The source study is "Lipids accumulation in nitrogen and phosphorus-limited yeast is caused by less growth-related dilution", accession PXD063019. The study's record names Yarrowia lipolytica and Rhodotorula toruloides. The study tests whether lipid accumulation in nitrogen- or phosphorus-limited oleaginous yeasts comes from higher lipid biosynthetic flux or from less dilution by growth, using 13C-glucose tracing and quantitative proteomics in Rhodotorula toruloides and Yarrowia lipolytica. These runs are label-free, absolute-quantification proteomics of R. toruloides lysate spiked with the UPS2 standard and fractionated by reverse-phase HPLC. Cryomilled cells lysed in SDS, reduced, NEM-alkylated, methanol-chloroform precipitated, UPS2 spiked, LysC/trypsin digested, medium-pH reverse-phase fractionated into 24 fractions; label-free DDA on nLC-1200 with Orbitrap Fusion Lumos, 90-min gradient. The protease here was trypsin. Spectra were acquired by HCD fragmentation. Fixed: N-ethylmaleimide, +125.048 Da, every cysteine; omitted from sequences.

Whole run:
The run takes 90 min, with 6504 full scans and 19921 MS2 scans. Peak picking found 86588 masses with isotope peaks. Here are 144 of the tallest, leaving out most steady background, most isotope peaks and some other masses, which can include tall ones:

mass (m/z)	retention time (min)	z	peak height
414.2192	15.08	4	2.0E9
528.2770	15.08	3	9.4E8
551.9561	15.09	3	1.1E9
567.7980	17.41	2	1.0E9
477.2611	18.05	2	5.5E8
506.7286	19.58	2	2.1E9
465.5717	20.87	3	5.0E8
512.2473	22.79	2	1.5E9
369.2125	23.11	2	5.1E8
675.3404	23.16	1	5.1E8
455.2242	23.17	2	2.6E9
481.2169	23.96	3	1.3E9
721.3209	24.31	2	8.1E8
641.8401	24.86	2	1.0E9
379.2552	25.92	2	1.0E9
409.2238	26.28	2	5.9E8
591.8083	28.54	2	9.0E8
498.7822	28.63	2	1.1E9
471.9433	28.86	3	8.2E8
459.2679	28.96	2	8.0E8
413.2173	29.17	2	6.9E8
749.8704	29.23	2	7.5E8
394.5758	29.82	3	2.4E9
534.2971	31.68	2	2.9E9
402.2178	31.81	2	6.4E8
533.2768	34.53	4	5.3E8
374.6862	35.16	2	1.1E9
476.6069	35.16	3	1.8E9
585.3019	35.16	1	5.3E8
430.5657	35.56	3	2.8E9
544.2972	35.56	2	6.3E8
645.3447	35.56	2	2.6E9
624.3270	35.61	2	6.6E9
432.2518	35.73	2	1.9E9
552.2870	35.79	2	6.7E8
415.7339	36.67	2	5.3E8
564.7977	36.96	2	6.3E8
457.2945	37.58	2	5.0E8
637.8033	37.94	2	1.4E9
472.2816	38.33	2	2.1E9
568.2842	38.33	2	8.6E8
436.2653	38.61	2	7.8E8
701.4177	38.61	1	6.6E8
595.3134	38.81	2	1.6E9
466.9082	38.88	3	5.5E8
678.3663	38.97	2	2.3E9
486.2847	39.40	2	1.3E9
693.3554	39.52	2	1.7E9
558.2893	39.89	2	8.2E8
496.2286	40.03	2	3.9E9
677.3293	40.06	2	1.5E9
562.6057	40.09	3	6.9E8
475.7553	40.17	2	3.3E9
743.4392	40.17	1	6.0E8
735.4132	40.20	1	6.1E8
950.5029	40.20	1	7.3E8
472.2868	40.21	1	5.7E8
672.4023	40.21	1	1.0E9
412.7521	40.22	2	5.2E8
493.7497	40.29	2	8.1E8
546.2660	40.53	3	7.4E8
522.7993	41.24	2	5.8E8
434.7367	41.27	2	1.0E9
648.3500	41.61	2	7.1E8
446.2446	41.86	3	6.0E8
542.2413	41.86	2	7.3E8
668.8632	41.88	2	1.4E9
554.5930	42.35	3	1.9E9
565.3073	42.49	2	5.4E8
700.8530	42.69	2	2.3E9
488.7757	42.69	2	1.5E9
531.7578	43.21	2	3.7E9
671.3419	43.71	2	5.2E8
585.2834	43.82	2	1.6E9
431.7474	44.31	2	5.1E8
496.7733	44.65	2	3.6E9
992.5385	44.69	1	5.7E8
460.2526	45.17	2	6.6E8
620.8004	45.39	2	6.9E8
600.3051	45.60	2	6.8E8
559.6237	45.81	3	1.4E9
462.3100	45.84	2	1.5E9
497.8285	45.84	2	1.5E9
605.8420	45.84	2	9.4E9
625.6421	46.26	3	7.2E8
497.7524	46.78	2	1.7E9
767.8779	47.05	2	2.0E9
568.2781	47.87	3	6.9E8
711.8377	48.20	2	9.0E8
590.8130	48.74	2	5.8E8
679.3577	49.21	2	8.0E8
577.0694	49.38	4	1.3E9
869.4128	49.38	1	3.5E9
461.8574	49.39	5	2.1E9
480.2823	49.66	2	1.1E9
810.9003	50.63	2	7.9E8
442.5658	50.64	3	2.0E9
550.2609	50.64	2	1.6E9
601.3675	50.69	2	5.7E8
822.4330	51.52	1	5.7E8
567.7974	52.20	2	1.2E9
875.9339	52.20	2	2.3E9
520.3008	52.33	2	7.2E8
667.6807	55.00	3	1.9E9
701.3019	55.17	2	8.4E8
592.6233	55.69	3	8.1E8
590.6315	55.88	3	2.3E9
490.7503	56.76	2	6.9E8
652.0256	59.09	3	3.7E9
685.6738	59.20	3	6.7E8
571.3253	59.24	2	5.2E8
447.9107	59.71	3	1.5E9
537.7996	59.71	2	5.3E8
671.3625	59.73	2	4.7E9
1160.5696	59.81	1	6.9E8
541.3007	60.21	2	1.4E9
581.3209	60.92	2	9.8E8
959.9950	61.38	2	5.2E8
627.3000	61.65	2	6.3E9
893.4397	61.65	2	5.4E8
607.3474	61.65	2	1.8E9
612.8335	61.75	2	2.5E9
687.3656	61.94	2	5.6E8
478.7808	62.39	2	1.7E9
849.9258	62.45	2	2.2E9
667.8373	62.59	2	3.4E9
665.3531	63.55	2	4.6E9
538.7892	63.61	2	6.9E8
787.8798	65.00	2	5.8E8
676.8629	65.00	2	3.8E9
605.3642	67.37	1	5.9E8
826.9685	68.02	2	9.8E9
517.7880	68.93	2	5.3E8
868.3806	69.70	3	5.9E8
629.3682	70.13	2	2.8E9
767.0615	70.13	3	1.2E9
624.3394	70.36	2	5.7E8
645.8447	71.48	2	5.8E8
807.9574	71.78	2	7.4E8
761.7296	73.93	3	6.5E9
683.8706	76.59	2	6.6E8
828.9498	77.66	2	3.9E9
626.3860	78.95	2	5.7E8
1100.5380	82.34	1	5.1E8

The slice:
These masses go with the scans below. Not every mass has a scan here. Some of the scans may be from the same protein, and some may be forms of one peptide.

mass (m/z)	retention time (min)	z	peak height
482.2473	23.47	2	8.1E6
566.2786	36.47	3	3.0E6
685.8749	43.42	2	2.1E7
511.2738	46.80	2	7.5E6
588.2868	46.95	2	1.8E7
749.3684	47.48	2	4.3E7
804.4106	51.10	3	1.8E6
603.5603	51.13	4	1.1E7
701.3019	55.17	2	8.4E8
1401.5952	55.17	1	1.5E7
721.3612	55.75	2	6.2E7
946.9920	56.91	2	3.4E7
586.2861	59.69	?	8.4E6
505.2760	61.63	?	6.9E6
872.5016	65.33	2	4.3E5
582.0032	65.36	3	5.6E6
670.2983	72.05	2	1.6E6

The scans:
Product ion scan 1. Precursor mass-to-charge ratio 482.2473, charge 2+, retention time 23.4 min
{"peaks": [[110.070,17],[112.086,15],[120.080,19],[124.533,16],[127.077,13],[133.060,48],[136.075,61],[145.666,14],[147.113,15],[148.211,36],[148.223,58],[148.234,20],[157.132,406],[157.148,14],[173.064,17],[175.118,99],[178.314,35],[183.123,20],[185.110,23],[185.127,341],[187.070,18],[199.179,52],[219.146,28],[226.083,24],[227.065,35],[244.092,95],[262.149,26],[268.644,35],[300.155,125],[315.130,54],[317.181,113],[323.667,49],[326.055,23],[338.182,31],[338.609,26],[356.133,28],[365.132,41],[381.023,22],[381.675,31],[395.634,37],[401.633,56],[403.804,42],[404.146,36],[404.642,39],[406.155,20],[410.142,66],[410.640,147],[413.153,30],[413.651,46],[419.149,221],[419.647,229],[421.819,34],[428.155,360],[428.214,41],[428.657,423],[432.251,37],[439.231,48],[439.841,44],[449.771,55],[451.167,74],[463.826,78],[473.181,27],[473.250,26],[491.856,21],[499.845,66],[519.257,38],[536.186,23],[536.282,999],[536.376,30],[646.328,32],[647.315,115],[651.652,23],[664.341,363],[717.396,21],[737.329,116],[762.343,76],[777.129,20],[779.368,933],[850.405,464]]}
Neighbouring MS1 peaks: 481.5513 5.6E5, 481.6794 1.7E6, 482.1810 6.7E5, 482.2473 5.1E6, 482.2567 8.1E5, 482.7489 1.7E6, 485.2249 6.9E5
Proposed sequence: LADQPTYR
Assignment confidence: confident, 99%
Source protein: RHTO0S06e00342g1_1 (RHTO0S_06e00342g, A0A061AUG7)
Fragment ions: 175.12 y1 | 338.18 y2 | 439.23 y3 | 536.28 y4 | 268.64 y4++ | 664.34 y5 | 779.37 y6 | 850.41 y7 | 185.13 b2 | 300.16 b3 | 428.21 b4 | 519.26 y4-NH3 | 646.33 y5-H2O | 647.32 y5-NH3 | 323.67 y5-H2O++ | 762.34 y6-NH3 | 381.68 y6-NH3++ | 157.13 a2 | 187.07 int. AD | 244.09 int. DQ | 315.13 int. ADQ | 112.09 imm R-NH3 | 136.08 imm Y

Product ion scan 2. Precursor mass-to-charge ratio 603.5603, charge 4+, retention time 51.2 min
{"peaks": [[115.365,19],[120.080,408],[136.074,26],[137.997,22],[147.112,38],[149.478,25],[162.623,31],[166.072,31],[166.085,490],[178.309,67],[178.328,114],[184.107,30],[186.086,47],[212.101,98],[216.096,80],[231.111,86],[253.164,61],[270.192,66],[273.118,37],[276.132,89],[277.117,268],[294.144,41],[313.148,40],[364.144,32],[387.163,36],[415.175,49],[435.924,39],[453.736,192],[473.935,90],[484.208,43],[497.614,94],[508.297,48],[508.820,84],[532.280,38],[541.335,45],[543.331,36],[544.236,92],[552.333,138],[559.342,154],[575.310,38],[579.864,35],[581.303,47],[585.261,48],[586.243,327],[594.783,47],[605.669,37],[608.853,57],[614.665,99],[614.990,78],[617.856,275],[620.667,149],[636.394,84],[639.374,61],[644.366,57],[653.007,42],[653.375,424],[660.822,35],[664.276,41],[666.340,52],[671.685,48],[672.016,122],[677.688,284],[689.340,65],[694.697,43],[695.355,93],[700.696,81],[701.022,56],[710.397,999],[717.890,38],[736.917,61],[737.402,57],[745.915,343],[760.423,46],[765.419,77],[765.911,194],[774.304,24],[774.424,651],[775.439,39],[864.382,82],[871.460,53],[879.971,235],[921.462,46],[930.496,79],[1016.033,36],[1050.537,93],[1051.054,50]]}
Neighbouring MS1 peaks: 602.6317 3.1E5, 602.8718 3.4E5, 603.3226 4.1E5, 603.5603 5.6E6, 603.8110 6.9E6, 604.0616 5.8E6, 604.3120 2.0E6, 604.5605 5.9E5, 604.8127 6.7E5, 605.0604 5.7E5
Proposed sequence: LRHTKPGLLSMANAGPNTNGSQF
Assignment confidence: confident, 99%
Source protein: Peptidyl-prolyl cis-trans isomerase (Rt10032_c02g0744, A0A511K8Q7)
Fragment ions: 166.09 y1 | 294.14 y2 | 864.38 y8 | 270.19 b2 | 508.30 b4 | 636.39 b5 | 508.82 b9++ | 552.33 b10++ | 617.86 b11++ | 653.38 b12++ | 710.40 b13++ | 473.94 b13+++ | 745.92 b14++ | 497.61 b14+++ | 774.42 b15++ | 879.97 b17++ | 930.50 b18++ | 620.67 b18+++ | 1016.03 b20++ | 677.69 b20+++ | 276.13 y2-H2O | 277.12 y2-NH3 | 253.16 b2-NH3 | 543.33 b10-H2O++ | 608.85 b11-H2O++ | 644.37 b12-H2O++ | 737.40 b14-NH3++ | 765.42 b15-H2O++ | 765.91 b15-NH3++ | 871.46 b17-NH3++ | 1050.54 b21-H2O++ | 184.11 int. PN-CO | 186.09 int. AN | 212.10 int. PN | 216.10 int. NT | 273.12 int. TNG | 313.15 int. PNT | 387.16 int. NTNG | 120.08 imm F

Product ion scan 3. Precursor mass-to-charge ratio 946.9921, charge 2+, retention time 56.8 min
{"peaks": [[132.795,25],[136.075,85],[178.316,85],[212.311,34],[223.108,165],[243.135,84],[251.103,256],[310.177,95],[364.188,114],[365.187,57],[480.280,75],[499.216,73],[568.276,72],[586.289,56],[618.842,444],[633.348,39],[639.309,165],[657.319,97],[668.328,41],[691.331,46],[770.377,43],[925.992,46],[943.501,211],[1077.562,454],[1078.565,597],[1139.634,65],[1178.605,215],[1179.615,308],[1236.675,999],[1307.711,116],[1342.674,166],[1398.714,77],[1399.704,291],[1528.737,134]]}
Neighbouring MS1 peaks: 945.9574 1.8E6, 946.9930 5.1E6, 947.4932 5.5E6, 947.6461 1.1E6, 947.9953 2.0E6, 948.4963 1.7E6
Proposed sequence: TAAGGDLAPPVPNVGGGTVSR
Assignment confidence: tentative, 60%
Source protein: Putative microtubule-associated protein (FGENESH: predicted gene_9.470, A0A0K3CJZ6), if the peptide is right
Fragment ions: 943.50 y10 | 1139.63 y12 | 1236.68 y13 | 618.84 y13++ | 1307.71 y14 | 586.29 b7 | 657.32 b8 | 568.28 b7-H2O | 639.31 b8-H2O

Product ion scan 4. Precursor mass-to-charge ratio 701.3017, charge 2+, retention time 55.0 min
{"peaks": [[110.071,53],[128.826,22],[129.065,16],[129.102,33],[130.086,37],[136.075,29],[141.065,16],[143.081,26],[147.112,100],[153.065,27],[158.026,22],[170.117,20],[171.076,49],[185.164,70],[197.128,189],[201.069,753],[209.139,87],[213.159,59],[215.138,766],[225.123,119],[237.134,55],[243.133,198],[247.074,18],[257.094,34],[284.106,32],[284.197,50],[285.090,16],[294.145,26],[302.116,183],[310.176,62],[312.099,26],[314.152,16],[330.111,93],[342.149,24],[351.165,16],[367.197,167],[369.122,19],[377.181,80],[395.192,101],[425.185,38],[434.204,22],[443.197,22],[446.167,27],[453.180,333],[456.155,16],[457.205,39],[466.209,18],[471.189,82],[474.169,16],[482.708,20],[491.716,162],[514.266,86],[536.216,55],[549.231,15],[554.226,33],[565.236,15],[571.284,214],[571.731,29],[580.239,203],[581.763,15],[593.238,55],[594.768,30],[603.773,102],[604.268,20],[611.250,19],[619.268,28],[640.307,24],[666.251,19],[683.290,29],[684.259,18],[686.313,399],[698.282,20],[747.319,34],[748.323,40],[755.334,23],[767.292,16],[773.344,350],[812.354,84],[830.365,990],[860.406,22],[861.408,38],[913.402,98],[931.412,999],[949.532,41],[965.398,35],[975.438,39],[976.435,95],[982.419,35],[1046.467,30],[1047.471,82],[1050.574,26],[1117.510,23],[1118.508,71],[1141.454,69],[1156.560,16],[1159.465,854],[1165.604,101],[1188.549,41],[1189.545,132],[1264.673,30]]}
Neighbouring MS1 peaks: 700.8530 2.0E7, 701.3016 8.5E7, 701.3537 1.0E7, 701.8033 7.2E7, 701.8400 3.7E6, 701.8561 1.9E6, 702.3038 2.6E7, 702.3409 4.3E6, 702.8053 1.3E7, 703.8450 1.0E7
Proposed sequence: ELCTGSN[+0.9840]GFGYK
Assignment confidence: confident, 99%
Source protein: Peptidyl-prolyl cis-trans isomerase (Rt10032_c02g0744, A0A511K8Q7)
Fragment ions: 147.11 y1 | 310.18 y2 | 367.20 y3 | 514.27 y4 | 571.28 y5 | 686.31 y6 | 773.34 y7 | 830.37 y8 | 931.41 y9 | 466.21 y9++ | 1159.47 y10 | 580.24 y10++ | 243.13 b2 | 471.19 b3 | 129.10 y1-H2O | 130.09 y1-NH3 | 755.33 y7-H2O | 812.35 y8-H2O | 913.40 y9-H2O | 457.21 y9-H2O++ | 1141.45 y10-H2O | 571.73 y10-NH3++ | 225.12 b2-H2O | 453.18 b3-H2O | 554.23 b4-H2O | 611.25 b5-H2O | 698.28 b6-H2O | 215.14 a2 | 443.20 a3 | 302.12 int. CT-CO | 312.10 int. CT-H2O | 314.15 int. LC-CO | 330.11 int. CT | 342.15 int. LC | 136.08 imm Y

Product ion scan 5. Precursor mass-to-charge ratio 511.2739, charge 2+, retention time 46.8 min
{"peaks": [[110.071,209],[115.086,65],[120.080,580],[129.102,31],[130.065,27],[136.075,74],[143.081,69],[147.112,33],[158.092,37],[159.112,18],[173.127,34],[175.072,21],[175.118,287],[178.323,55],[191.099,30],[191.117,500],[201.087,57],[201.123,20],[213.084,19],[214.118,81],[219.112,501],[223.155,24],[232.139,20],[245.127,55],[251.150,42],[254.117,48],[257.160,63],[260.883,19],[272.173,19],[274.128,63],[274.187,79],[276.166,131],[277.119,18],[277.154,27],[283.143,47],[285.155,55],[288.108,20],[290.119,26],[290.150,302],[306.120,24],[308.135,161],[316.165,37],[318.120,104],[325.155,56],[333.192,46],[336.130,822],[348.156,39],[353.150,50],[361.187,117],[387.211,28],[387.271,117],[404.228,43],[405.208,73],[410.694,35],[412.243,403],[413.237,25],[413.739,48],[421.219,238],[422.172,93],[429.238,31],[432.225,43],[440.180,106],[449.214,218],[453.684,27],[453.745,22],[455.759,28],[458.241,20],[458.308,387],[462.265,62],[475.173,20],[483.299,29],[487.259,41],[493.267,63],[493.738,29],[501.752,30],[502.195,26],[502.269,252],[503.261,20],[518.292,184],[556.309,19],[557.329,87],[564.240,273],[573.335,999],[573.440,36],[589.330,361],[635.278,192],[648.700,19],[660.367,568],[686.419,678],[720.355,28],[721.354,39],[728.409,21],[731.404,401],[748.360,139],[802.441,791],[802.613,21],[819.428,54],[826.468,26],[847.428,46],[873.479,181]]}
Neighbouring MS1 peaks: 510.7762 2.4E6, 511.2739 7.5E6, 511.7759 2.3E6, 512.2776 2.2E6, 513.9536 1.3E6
Proposed sequence: [-17.0265]-QSHLDALVR
Assignment confidence: confident, 99%
Source protein: DNA replication licensing factor MCM2 (FGENESH: predicted gene_10.145, A0A0K3CL78)
Fragment ions: 175.12 y1 | 274.19 y2 | 387.27 y3 | 458.31 y4 | 573.34 y5 | 686.42 y6 | 412.24 y7++ | 455.76 y8++ | 336.13 b3 | 449.21 b4 | 564.24 b5 | 635.28 b6 | 748.36 b7 | 847.43 b8 | 158.09 y1-NH3 | 257.16 y2-NH3 | 556.31 y5-NH3 | 318.12 b3-H2O | 308.14 a3 | 421.22 a4 | 502.27 precursor-H2O++ | 223.16 int. HL-CO | 251.15 int. HL | 413.24 int. LDAL | 110.07 imm H
Probably co-isolated: FAAAAALETR (2+, m/z 510.78): 219.11 b2 | 276.17 y2 | 290.15 b3 | 361.19 b4 | 405.21 y3 | 432.23 b5 | 503.26 b6 | 518.29 y4 | 589.33 y5 | 660.37 y6 | 731.40 y7 | 802.44 y8 | 873.48 y9

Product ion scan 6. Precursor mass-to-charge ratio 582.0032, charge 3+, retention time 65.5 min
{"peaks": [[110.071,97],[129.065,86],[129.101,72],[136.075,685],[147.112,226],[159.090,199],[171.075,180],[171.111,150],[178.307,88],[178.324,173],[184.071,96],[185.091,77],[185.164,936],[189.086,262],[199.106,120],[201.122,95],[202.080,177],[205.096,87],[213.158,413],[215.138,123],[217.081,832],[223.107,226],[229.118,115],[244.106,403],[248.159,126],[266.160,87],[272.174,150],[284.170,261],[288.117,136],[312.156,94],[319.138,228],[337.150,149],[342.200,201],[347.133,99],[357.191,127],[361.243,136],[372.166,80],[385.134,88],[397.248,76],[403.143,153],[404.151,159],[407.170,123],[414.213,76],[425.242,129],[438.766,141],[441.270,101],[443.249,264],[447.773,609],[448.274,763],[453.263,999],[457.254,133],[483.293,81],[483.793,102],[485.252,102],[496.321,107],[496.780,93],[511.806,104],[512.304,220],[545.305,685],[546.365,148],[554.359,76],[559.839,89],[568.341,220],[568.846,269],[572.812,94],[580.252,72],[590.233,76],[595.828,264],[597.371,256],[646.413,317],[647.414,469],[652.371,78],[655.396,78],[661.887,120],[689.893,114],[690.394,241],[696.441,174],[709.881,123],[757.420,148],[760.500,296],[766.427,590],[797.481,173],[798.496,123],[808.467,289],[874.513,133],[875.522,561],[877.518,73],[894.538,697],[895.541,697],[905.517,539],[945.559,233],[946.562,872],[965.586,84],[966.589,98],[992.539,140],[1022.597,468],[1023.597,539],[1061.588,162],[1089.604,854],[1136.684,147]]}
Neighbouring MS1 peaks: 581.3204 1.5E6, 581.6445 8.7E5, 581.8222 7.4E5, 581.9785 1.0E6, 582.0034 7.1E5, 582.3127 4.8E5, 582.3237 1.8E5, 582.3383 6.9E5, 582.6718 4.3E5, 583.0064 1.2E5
Proposed sequence: VILDLTPSPPQSVIHK
Assignment confidence: confident, 99%
Source protein: Proteophosphoglycan ppg4 (FGENESH: predicted gene_1.680, A0A0K3C593)
Fragment ions: 147.11 y1 | 284.17 y2 | 496.32 y4 | 808.47 y7 | 905.52 y8 | 453.26 y8++ | 992.54 y9 | 496.78 y9++ | 1089.60 y10 | 545.31 y10++ | 595.83 y11++ | 652.37 y12++ | 709.88 y13++ | 766.43 y14++ | 213.16 b2 | 441.27 b4 | 554.36 b5 | 655.40 b6 | 129.10 y1-H2O | 266.16 y2-H2O | 757.42 y14-H2O++ | 185.16 a2 | 342.20 int. ILD | 443.25 int. LDLT | 110.07 imm H
Probably co-isolated: TDADLTAIITK (2+, m/z 581.32): 217.08 b2 | 248.16 y2 | 288.12 b3 | 361.24 y3 | 403.14 b4 | 646.41 y6 | 945.56 y9

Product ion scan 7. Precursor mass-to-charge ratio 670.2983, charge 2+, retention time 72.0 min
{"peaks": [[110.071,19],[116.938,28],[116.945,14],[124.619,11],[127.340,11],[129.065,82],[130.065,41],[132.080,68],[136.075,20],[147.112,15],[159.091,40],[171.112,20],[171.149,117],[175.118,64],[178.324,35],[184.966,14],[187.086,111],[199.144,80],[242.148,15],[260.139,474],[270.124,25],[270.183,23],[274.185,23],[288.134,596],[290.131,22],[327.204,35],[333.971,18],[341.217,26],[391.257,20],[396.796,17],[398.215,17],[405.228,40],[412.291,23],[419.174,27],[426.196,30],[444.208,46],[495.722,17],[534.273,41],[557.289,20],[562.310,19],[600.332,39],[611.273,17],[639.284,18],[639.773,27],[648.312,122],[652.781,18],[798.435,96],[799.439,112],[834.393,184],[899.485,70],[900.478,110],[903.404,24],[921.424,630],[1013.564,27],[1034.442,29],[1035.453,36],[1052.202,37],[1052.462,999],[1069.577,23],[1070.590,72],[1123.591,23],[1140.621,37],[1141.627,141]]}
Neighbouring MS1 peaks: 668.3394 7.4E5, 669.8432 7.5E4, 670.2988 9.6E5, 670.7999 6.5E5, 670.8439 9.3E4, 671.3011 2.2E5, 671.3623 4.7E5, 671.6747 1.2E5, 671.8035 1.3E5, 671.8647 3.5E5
Proposed sequence: TWMSWNEMVR
Assignment confidence: confident, 99%
Source protein: BY PROTMAP: gi|472587676|gb|EMS25172.1| acetoacetate-CoA synthase [Rhodosporidium toruloides NP11] gi|647398732|emb|CDR42925.1| RHTO0S07e05556g1_1 [Rhodosporidium toruloides] (FGENESH: predicted gene_7.163, A0A0K3CH44)
Fragment ions: 175.12 y1 | 274.19 y2 | 405.23 y3 | 534.27 y4 | 648.31 y5 | 834.39 y6 | 921.42 y7 | 1052.46 y8 | 288.13 b2 | 419.17 b3 | 903.40 y7-H2O | 270.12 b2-H2O | 260.14 a2 | 159.09 imm W

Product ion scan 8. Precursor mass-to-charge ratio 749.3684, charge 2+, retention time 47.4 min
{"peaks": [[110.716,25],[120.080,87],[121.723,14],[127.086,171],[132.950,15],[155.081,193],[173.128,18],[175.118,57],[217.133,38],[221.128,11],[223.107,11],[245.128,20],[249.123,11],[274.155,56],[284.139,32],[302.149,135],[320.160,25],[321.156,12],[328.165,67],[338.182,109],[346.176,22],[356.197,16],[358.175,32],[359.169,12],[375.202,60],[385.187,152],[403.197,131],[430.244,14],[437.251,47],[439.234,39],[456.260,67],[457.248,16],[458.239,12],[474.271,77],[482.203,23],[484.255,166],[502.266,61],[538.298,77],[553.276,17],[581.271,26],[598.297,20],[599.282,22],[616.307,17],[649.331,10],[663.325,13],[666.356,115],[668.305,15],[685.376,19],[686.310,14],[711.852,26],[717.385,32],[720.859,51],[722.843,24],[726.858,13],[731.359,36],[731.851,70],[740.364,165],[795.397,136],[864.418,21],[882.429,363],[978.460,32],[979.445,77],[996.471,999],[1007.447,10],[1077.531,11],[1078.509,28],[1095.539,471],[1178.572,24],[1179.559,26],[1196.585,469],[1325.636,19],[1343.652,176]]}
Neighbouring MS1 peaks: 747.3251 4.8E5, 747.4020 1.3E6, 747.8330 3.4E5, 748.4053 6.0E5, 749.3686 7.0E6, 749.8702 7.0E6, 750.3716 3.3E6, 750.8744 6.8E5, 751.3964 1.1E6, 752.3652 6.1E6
Proposed sequence: GPFTVNSEQTVYR
Assignment confidence: confident, 99%
Source protein: DNA replication licensing factor MCM2 (FGENESH: predicted gene_10.145, A0A0K3CL78)
Fragment ions: 175.12 y1 | 338.18 y2 | 437.25 y3 | 538.30 y4 | 666.36 y5 | 795.40 y6 | 882.43 y7 | 996.47 y8 | 1095.54 y9 | 1196.59 y10 | 1343.65 y11 | 720.86 y12++ | 155.08 b2 | 302.15 b3 | 403.20 b4 | 502.27 b5 | 616.31 b6 | 321.16 y2-NH3 | 649.33 y5-NH3 | 864.42 y7-H2O | 978.46 y8-H2O | 979.45 y8-NH3 | 1077.53 y9-H2O | 1078.51 y9-NH3 | 1178.57 y10-H2O | 1179.56 y10-NH3 | 1325.64 y11-H2O | 663.33 y11-H2O++ | 711.85 y12-H2O++ | 284.14 b3-H2O | 385.19 b4-H2O | 484.26 b5-H2O | 598.30 b6-H2O | 599.28 b6-NH3 | 686.31 b7-NH3 | 127.09 a2 | 274.16 a3 | 375.20 a4 | 474.27 a5 | 740.36 precursor-H2O++ | 217.13 int. PF-CO | 221.13 int. FT-CO | 245.13 int. PF | 249.12 int. FT | 328.17 int. PFT-H2O | 346.18 int. PFT | 120.08 imm F

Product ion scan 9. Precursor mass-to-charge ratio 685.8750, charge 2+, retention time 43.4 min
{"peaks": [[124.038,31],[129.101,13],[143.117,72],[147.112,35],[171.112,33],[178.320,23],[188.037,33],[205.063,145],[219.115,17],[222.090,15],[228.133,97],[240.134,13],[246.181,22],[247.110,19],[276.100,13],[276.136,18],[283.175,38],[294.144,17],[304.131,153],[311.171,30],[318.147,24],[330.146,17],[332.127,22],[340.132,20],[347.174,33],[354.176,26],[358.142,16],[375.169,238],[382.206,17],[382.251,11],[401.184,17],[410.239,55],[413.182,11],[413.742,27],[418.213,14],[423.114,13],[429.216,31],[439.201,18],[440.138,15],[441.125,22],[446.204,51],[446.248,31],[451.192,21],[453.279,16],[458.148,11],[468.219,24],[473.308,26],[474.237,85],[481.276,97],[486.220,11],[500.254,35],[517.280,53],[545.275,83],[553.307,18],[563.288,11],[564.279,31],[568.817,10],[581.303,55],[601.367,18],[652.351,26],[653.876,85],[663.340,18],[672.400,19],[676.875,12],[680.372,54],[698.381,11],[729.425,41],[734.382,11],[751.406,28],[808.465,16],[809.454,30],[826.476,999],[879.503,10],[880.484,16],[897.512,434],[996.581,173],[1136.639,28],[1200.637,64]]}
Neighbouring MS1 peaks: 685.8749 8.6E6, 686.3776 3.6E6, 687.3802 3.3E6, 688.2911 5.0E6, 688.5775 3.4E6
Proposed sequence: AVGM[+15.9949]VAPGAQNLVK
Assignment confidence: confident, 99%
Source protein: Mitochondrial transcription factor 1 (Rt10032_c03g1370, A0A511KAE8)
Fragment ions: 147.11 y1 | 246.18 y2 | 473.31 y4 | 601.37 y5 | 672.40 y6 | 729.43 y7 | 826.48 y8 | 413.74 y8++ | 897.51 y9 | 996.58 y10 | 1200.64 y12 | 171.11 b2 | 228.13 b3 | 375.17 b4 | 474.24 b5 | 545.28 b6 | 129.10 y1-H2O | 809.45 y8-NH3 | 880.48 y9-NH3 | 1136.64 y12-CH4SO | 311.17 b4-CH4SO | 410.24 b5-CH4SO | 481.28 b6-CH4SO | 143.12 a2 | 347.17 a4 | 517.28 a6 | 653.88 precursor-CH4SO++ | 676.88 precursor-H2O++ | 205.06 int. GM[+15.9949] | 219.12 int. M[+15.9949]V-CO | 247.11 int. M[+15.9949]V | 304.13 int. VGM[+15.9949] | 318.15 int. M[+15.9949]VA | 354.18 int. PGAQ | 468.22 int. PGAQN | 581.30 int. PGAQNL

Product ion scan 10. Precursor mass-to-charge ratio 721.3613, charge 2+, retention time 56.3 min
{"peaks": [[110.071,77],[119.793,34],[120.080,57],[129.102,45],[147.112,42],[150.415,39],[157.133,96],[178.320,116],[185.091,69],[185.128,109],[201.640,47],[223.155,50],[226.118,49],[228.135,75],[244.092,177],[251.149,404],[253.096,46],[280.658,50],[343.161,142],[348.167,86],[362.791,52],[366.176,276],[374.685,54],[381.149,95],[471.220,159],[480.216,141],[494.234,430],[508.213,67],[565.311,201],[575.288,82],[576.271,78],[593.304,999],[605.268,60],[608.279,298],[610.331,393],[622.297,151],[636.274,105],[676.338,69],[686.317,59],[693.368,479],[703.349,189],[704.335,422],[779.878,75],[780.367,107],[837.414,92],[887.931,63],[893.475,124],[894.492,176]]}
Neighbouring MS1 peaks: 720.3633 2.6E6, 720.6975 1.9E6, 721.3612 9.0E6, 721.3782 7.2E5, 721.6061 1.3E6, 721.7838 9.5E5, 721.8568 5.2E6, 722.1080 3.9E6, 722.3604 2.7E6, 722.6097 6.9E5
Proposed sequence: no reliable match

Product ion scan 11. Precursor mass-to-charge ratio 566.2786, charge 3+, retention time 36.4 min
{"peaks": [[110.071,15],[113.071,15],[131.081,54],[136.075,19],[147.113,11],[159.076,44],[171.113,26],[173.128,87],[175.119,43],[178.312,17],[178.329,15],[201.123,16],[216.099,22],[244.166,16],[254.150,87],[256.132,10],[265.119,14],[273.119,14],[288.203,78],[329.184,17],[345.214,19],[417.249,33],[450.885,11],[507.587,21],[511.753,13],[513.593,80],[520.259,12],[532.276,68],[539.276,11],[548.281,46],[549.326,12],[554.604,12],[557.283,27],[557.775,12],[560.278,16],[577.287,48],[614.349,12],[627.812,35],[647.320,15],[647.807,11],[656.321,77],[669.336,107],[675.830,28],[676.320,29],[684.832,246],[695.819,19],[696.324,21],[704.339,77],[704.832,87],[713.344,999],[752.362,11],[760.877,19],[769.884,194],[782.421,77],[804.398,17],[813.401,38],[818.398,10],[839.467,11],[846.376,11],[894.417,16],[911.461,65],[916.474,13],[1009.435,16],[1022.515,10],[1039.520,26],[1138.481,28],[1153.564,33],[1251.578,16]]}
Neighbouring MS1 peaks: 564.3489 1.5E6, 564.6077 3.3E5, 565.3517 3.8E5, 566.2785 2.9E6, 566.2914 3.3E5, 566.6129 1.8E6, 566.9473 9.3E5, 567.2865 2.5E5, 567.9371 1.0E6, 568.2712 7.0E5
Proposed sequence: ASLGGGTNQELHDEIR
Assignment confidence: confident, 99%
Source protein: Uncharacterized protein (AAT19DRAFT_14140, A0A2T0AAT0)
Fragment ions: 175.12 y1 | 288.20 y2 | 417.25 y3 | 532.28 y4 | 669.34 y5 | 782.42 y6 | 911.46 y7 | 1039.52 y8 | 520.26 y8++ | 1153.56 y9 | 577.29 y9++ | 627.81 y10++ | 656.32 y11++ | 684.83 y12++ | 713.34 y13++ | 769.88 y14++ | 513.59 y14+++ | 813.40 y15++ | 159.08 b2 | 329.18 b4 | 511.75 y8-NH3++ | 647.32 y11-H2O++ | 647.81 y11-NH3++ | 675.83 y12-H2O++ | 676.32 y12-NH3++ | 704.34 y13-H2O++ | 704.83 y13-NH3++ | 760.88 y14-H2O++ | 804.40 y15-H2O++ | 254.15 b3-H2O | 131.08 a2 | 244.17 a3 | 560.28 precursor-H2O+++ | 171.11 int. LG | 173.13 int. SL-CO | 201.12 int. SL | 216.10 int. TN | 273.12 int. GTN | 110.07 imm H

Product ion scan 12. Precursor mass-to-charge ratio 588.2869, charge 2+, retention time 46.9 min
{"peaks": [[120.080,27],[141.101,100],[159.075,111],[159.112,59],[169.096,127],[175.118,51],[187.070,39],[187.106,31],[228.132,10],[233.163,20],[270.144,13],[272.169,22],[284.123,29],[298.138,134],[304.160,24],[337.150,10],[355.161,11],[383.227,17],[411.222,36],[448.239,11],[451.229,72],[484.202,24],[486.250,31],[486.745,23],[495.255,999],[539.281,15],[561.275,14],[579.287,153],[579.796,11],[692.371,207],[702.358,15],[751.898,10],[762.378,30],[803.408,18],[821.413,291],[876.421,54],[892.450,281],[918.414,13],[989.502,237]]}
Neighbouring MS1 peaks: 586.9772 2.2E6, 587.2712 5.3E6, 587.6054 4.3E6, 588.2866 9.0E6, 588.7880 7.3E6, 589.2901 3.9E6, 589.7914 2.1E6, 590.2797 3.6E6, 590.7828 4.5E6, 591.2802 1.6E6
Proposed sequence: DAPAEIQFER
Assignment confidence: confident, 99%
Source protein: BY PROTMAP: gi|472587676|gb|EMS25172.1| acetoacetate-CoA synthase [Rhodosporidium toruloides NP11] gi|647398732|emb|CDR42925.1| RHTO0S07e05556g1_1 [Rhodosporidium toruloides] (FGENESH: predicted gene_7.163, A0A0K3CH44)
Fragment ions: 175.12 y1 | 304.16 y2 | 451.23 y3 | 579.29 y4 | 692.37 y5 | 821.41 y6 | 892.45 y7 | 989.50 y8 | 495.26 y8++ | 187.07 b2 | 284.12 b3 | 355.16 b4 | 484.20 b5 | 561.28 y4-H2O | 803.41 y6-H2O | 486.25 y8-H2O++ | 486.75 y8-NH3++ | 337.15 b4-H2O | 159.08 a2 | 141.10 int. AP-CO | 169.10 int. AP | 298.14 int. PAE | 411.22 int. PAEI | 539.28 int. PAEIQ | 120.08 imm F

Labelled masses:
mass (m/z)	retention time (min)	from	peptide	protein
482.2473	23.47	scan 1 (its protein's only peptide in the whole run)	LADQPTYR	RHTO0S06e00342g1_1 (A0A061AUG7) (rests on one peptide)
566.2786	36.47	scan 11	ASLGGGTNQELHDEIR	Uncharacterized protein (A0A2T0AAT0)
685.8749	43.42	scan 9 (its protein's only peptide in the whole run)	AVGM[+15.9949]VAPGAQNLVK	Mitochondrial transcription factor 1 (A0A511KAE8) (rests on one peptide)
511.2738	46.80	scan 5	[-17.0265]-QSHLDALVR	DNA replication licensing factor MCM2 (A0A0K3CL78)
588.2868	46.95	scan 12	DAPAEIQFER	BY PROTMAP: gi|472587676|gb|EMS25172.1| acetoacetate-CoA synthase [Rhodosporidium toruloides NP11] gi|647398732|emb|CDR42925.1| RHTO0S07e05556g1_1 [Rhodosporidium toruloides] (A0A0K3CH44)
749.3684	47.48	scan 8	GPFTVNSEQTVYR	DNA replication licensing factor MCM2 (A0A0K3CL78)
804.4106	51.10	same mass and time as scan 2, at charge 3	LRHTKPGLLSMANAGPNTNGSQF	Peptidyl-prolyl cis-trans isomerase (A0A511K8Q7)
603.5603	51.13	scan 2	LRHTKPGLLSMANAGPNTNGSQF	Peptidyl-prolyl cis-trans isomerase (A0A511K8Q7)
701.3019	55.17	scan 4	ELCTGSN[+0.9840]GFGYK	Peptidyl-prolyl cis-trans isomerase (A0A511K8Q7)
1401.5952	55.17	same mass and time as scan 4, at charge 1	ELCTGSN[+0.9840]GFGYK	Peptidyl-prolyl cis-trans isomerase (A0A511K8Q7)
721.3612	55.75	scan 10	not assigned	-
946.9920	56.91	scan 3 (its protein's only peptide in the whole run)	TAAGGDLAPPVPNVGGGTVSR (uncertain)	Putative microtubule-associated protein (A0A0K3CJZ6), if the peptide is right (rests on one peptide)
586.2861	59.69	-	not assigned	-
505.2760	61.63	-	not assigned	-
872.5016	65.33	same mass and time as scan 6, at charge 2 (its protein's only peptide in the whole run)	VILDLTPSPPQSVIHK	Proteophosphoglycan ppg4 (A0A0K3C593) (rests on one peptide)
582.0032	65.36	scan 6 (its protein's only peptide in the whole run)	VILDLTPSPPQSVIHK	Proteophosphoglycan ppg4 (A0A0K3C593) (rests on one peptide)
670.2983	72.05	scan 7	TWMSWNEMVR	BY PROTMAP: gi|472587676|gb|EMS25172.1| acetoacetate-CoA synthase [Rhodosporidium toruloides NP11] gi|647398732|emb|CDR42925.1| RHTO0S07e05556g1_1 [Rhodosporidium toruloides] (A0A0K3CH44)

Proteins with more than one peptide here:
- Scans 2 and 4: 2 peptides of Peptidyl-prolyl cis-trans isomerase (Rt10032_c02g0744, A0A511K8Q7). These scans cover residues 50-61 and 102-124 of its 177 residues.
- Scans 5 and 8: 2 peptides of DNA replication licensing factor MCM2 (FGENESH: predicted gene_10.145, A0A0K3CL78). These scans cover residues 282-290 and 342-354 of its 880 residues.
- Scans 7 and 12: 2 peptides of BY PROTMAP: gi|472587676|gb|EMS25172.1| acetoacetate-CoA synthase [Rhodosporidium toruloides NP11] gi|647398732|emb|CDR42925.1| RHTO0S07e05556g1_1 [Rhodosporidium toruloides] (FGENESH: predicted gene_7.163, A0A0K3CH44). These scans cover residues 266-275 and 279-288 of its 695 residues.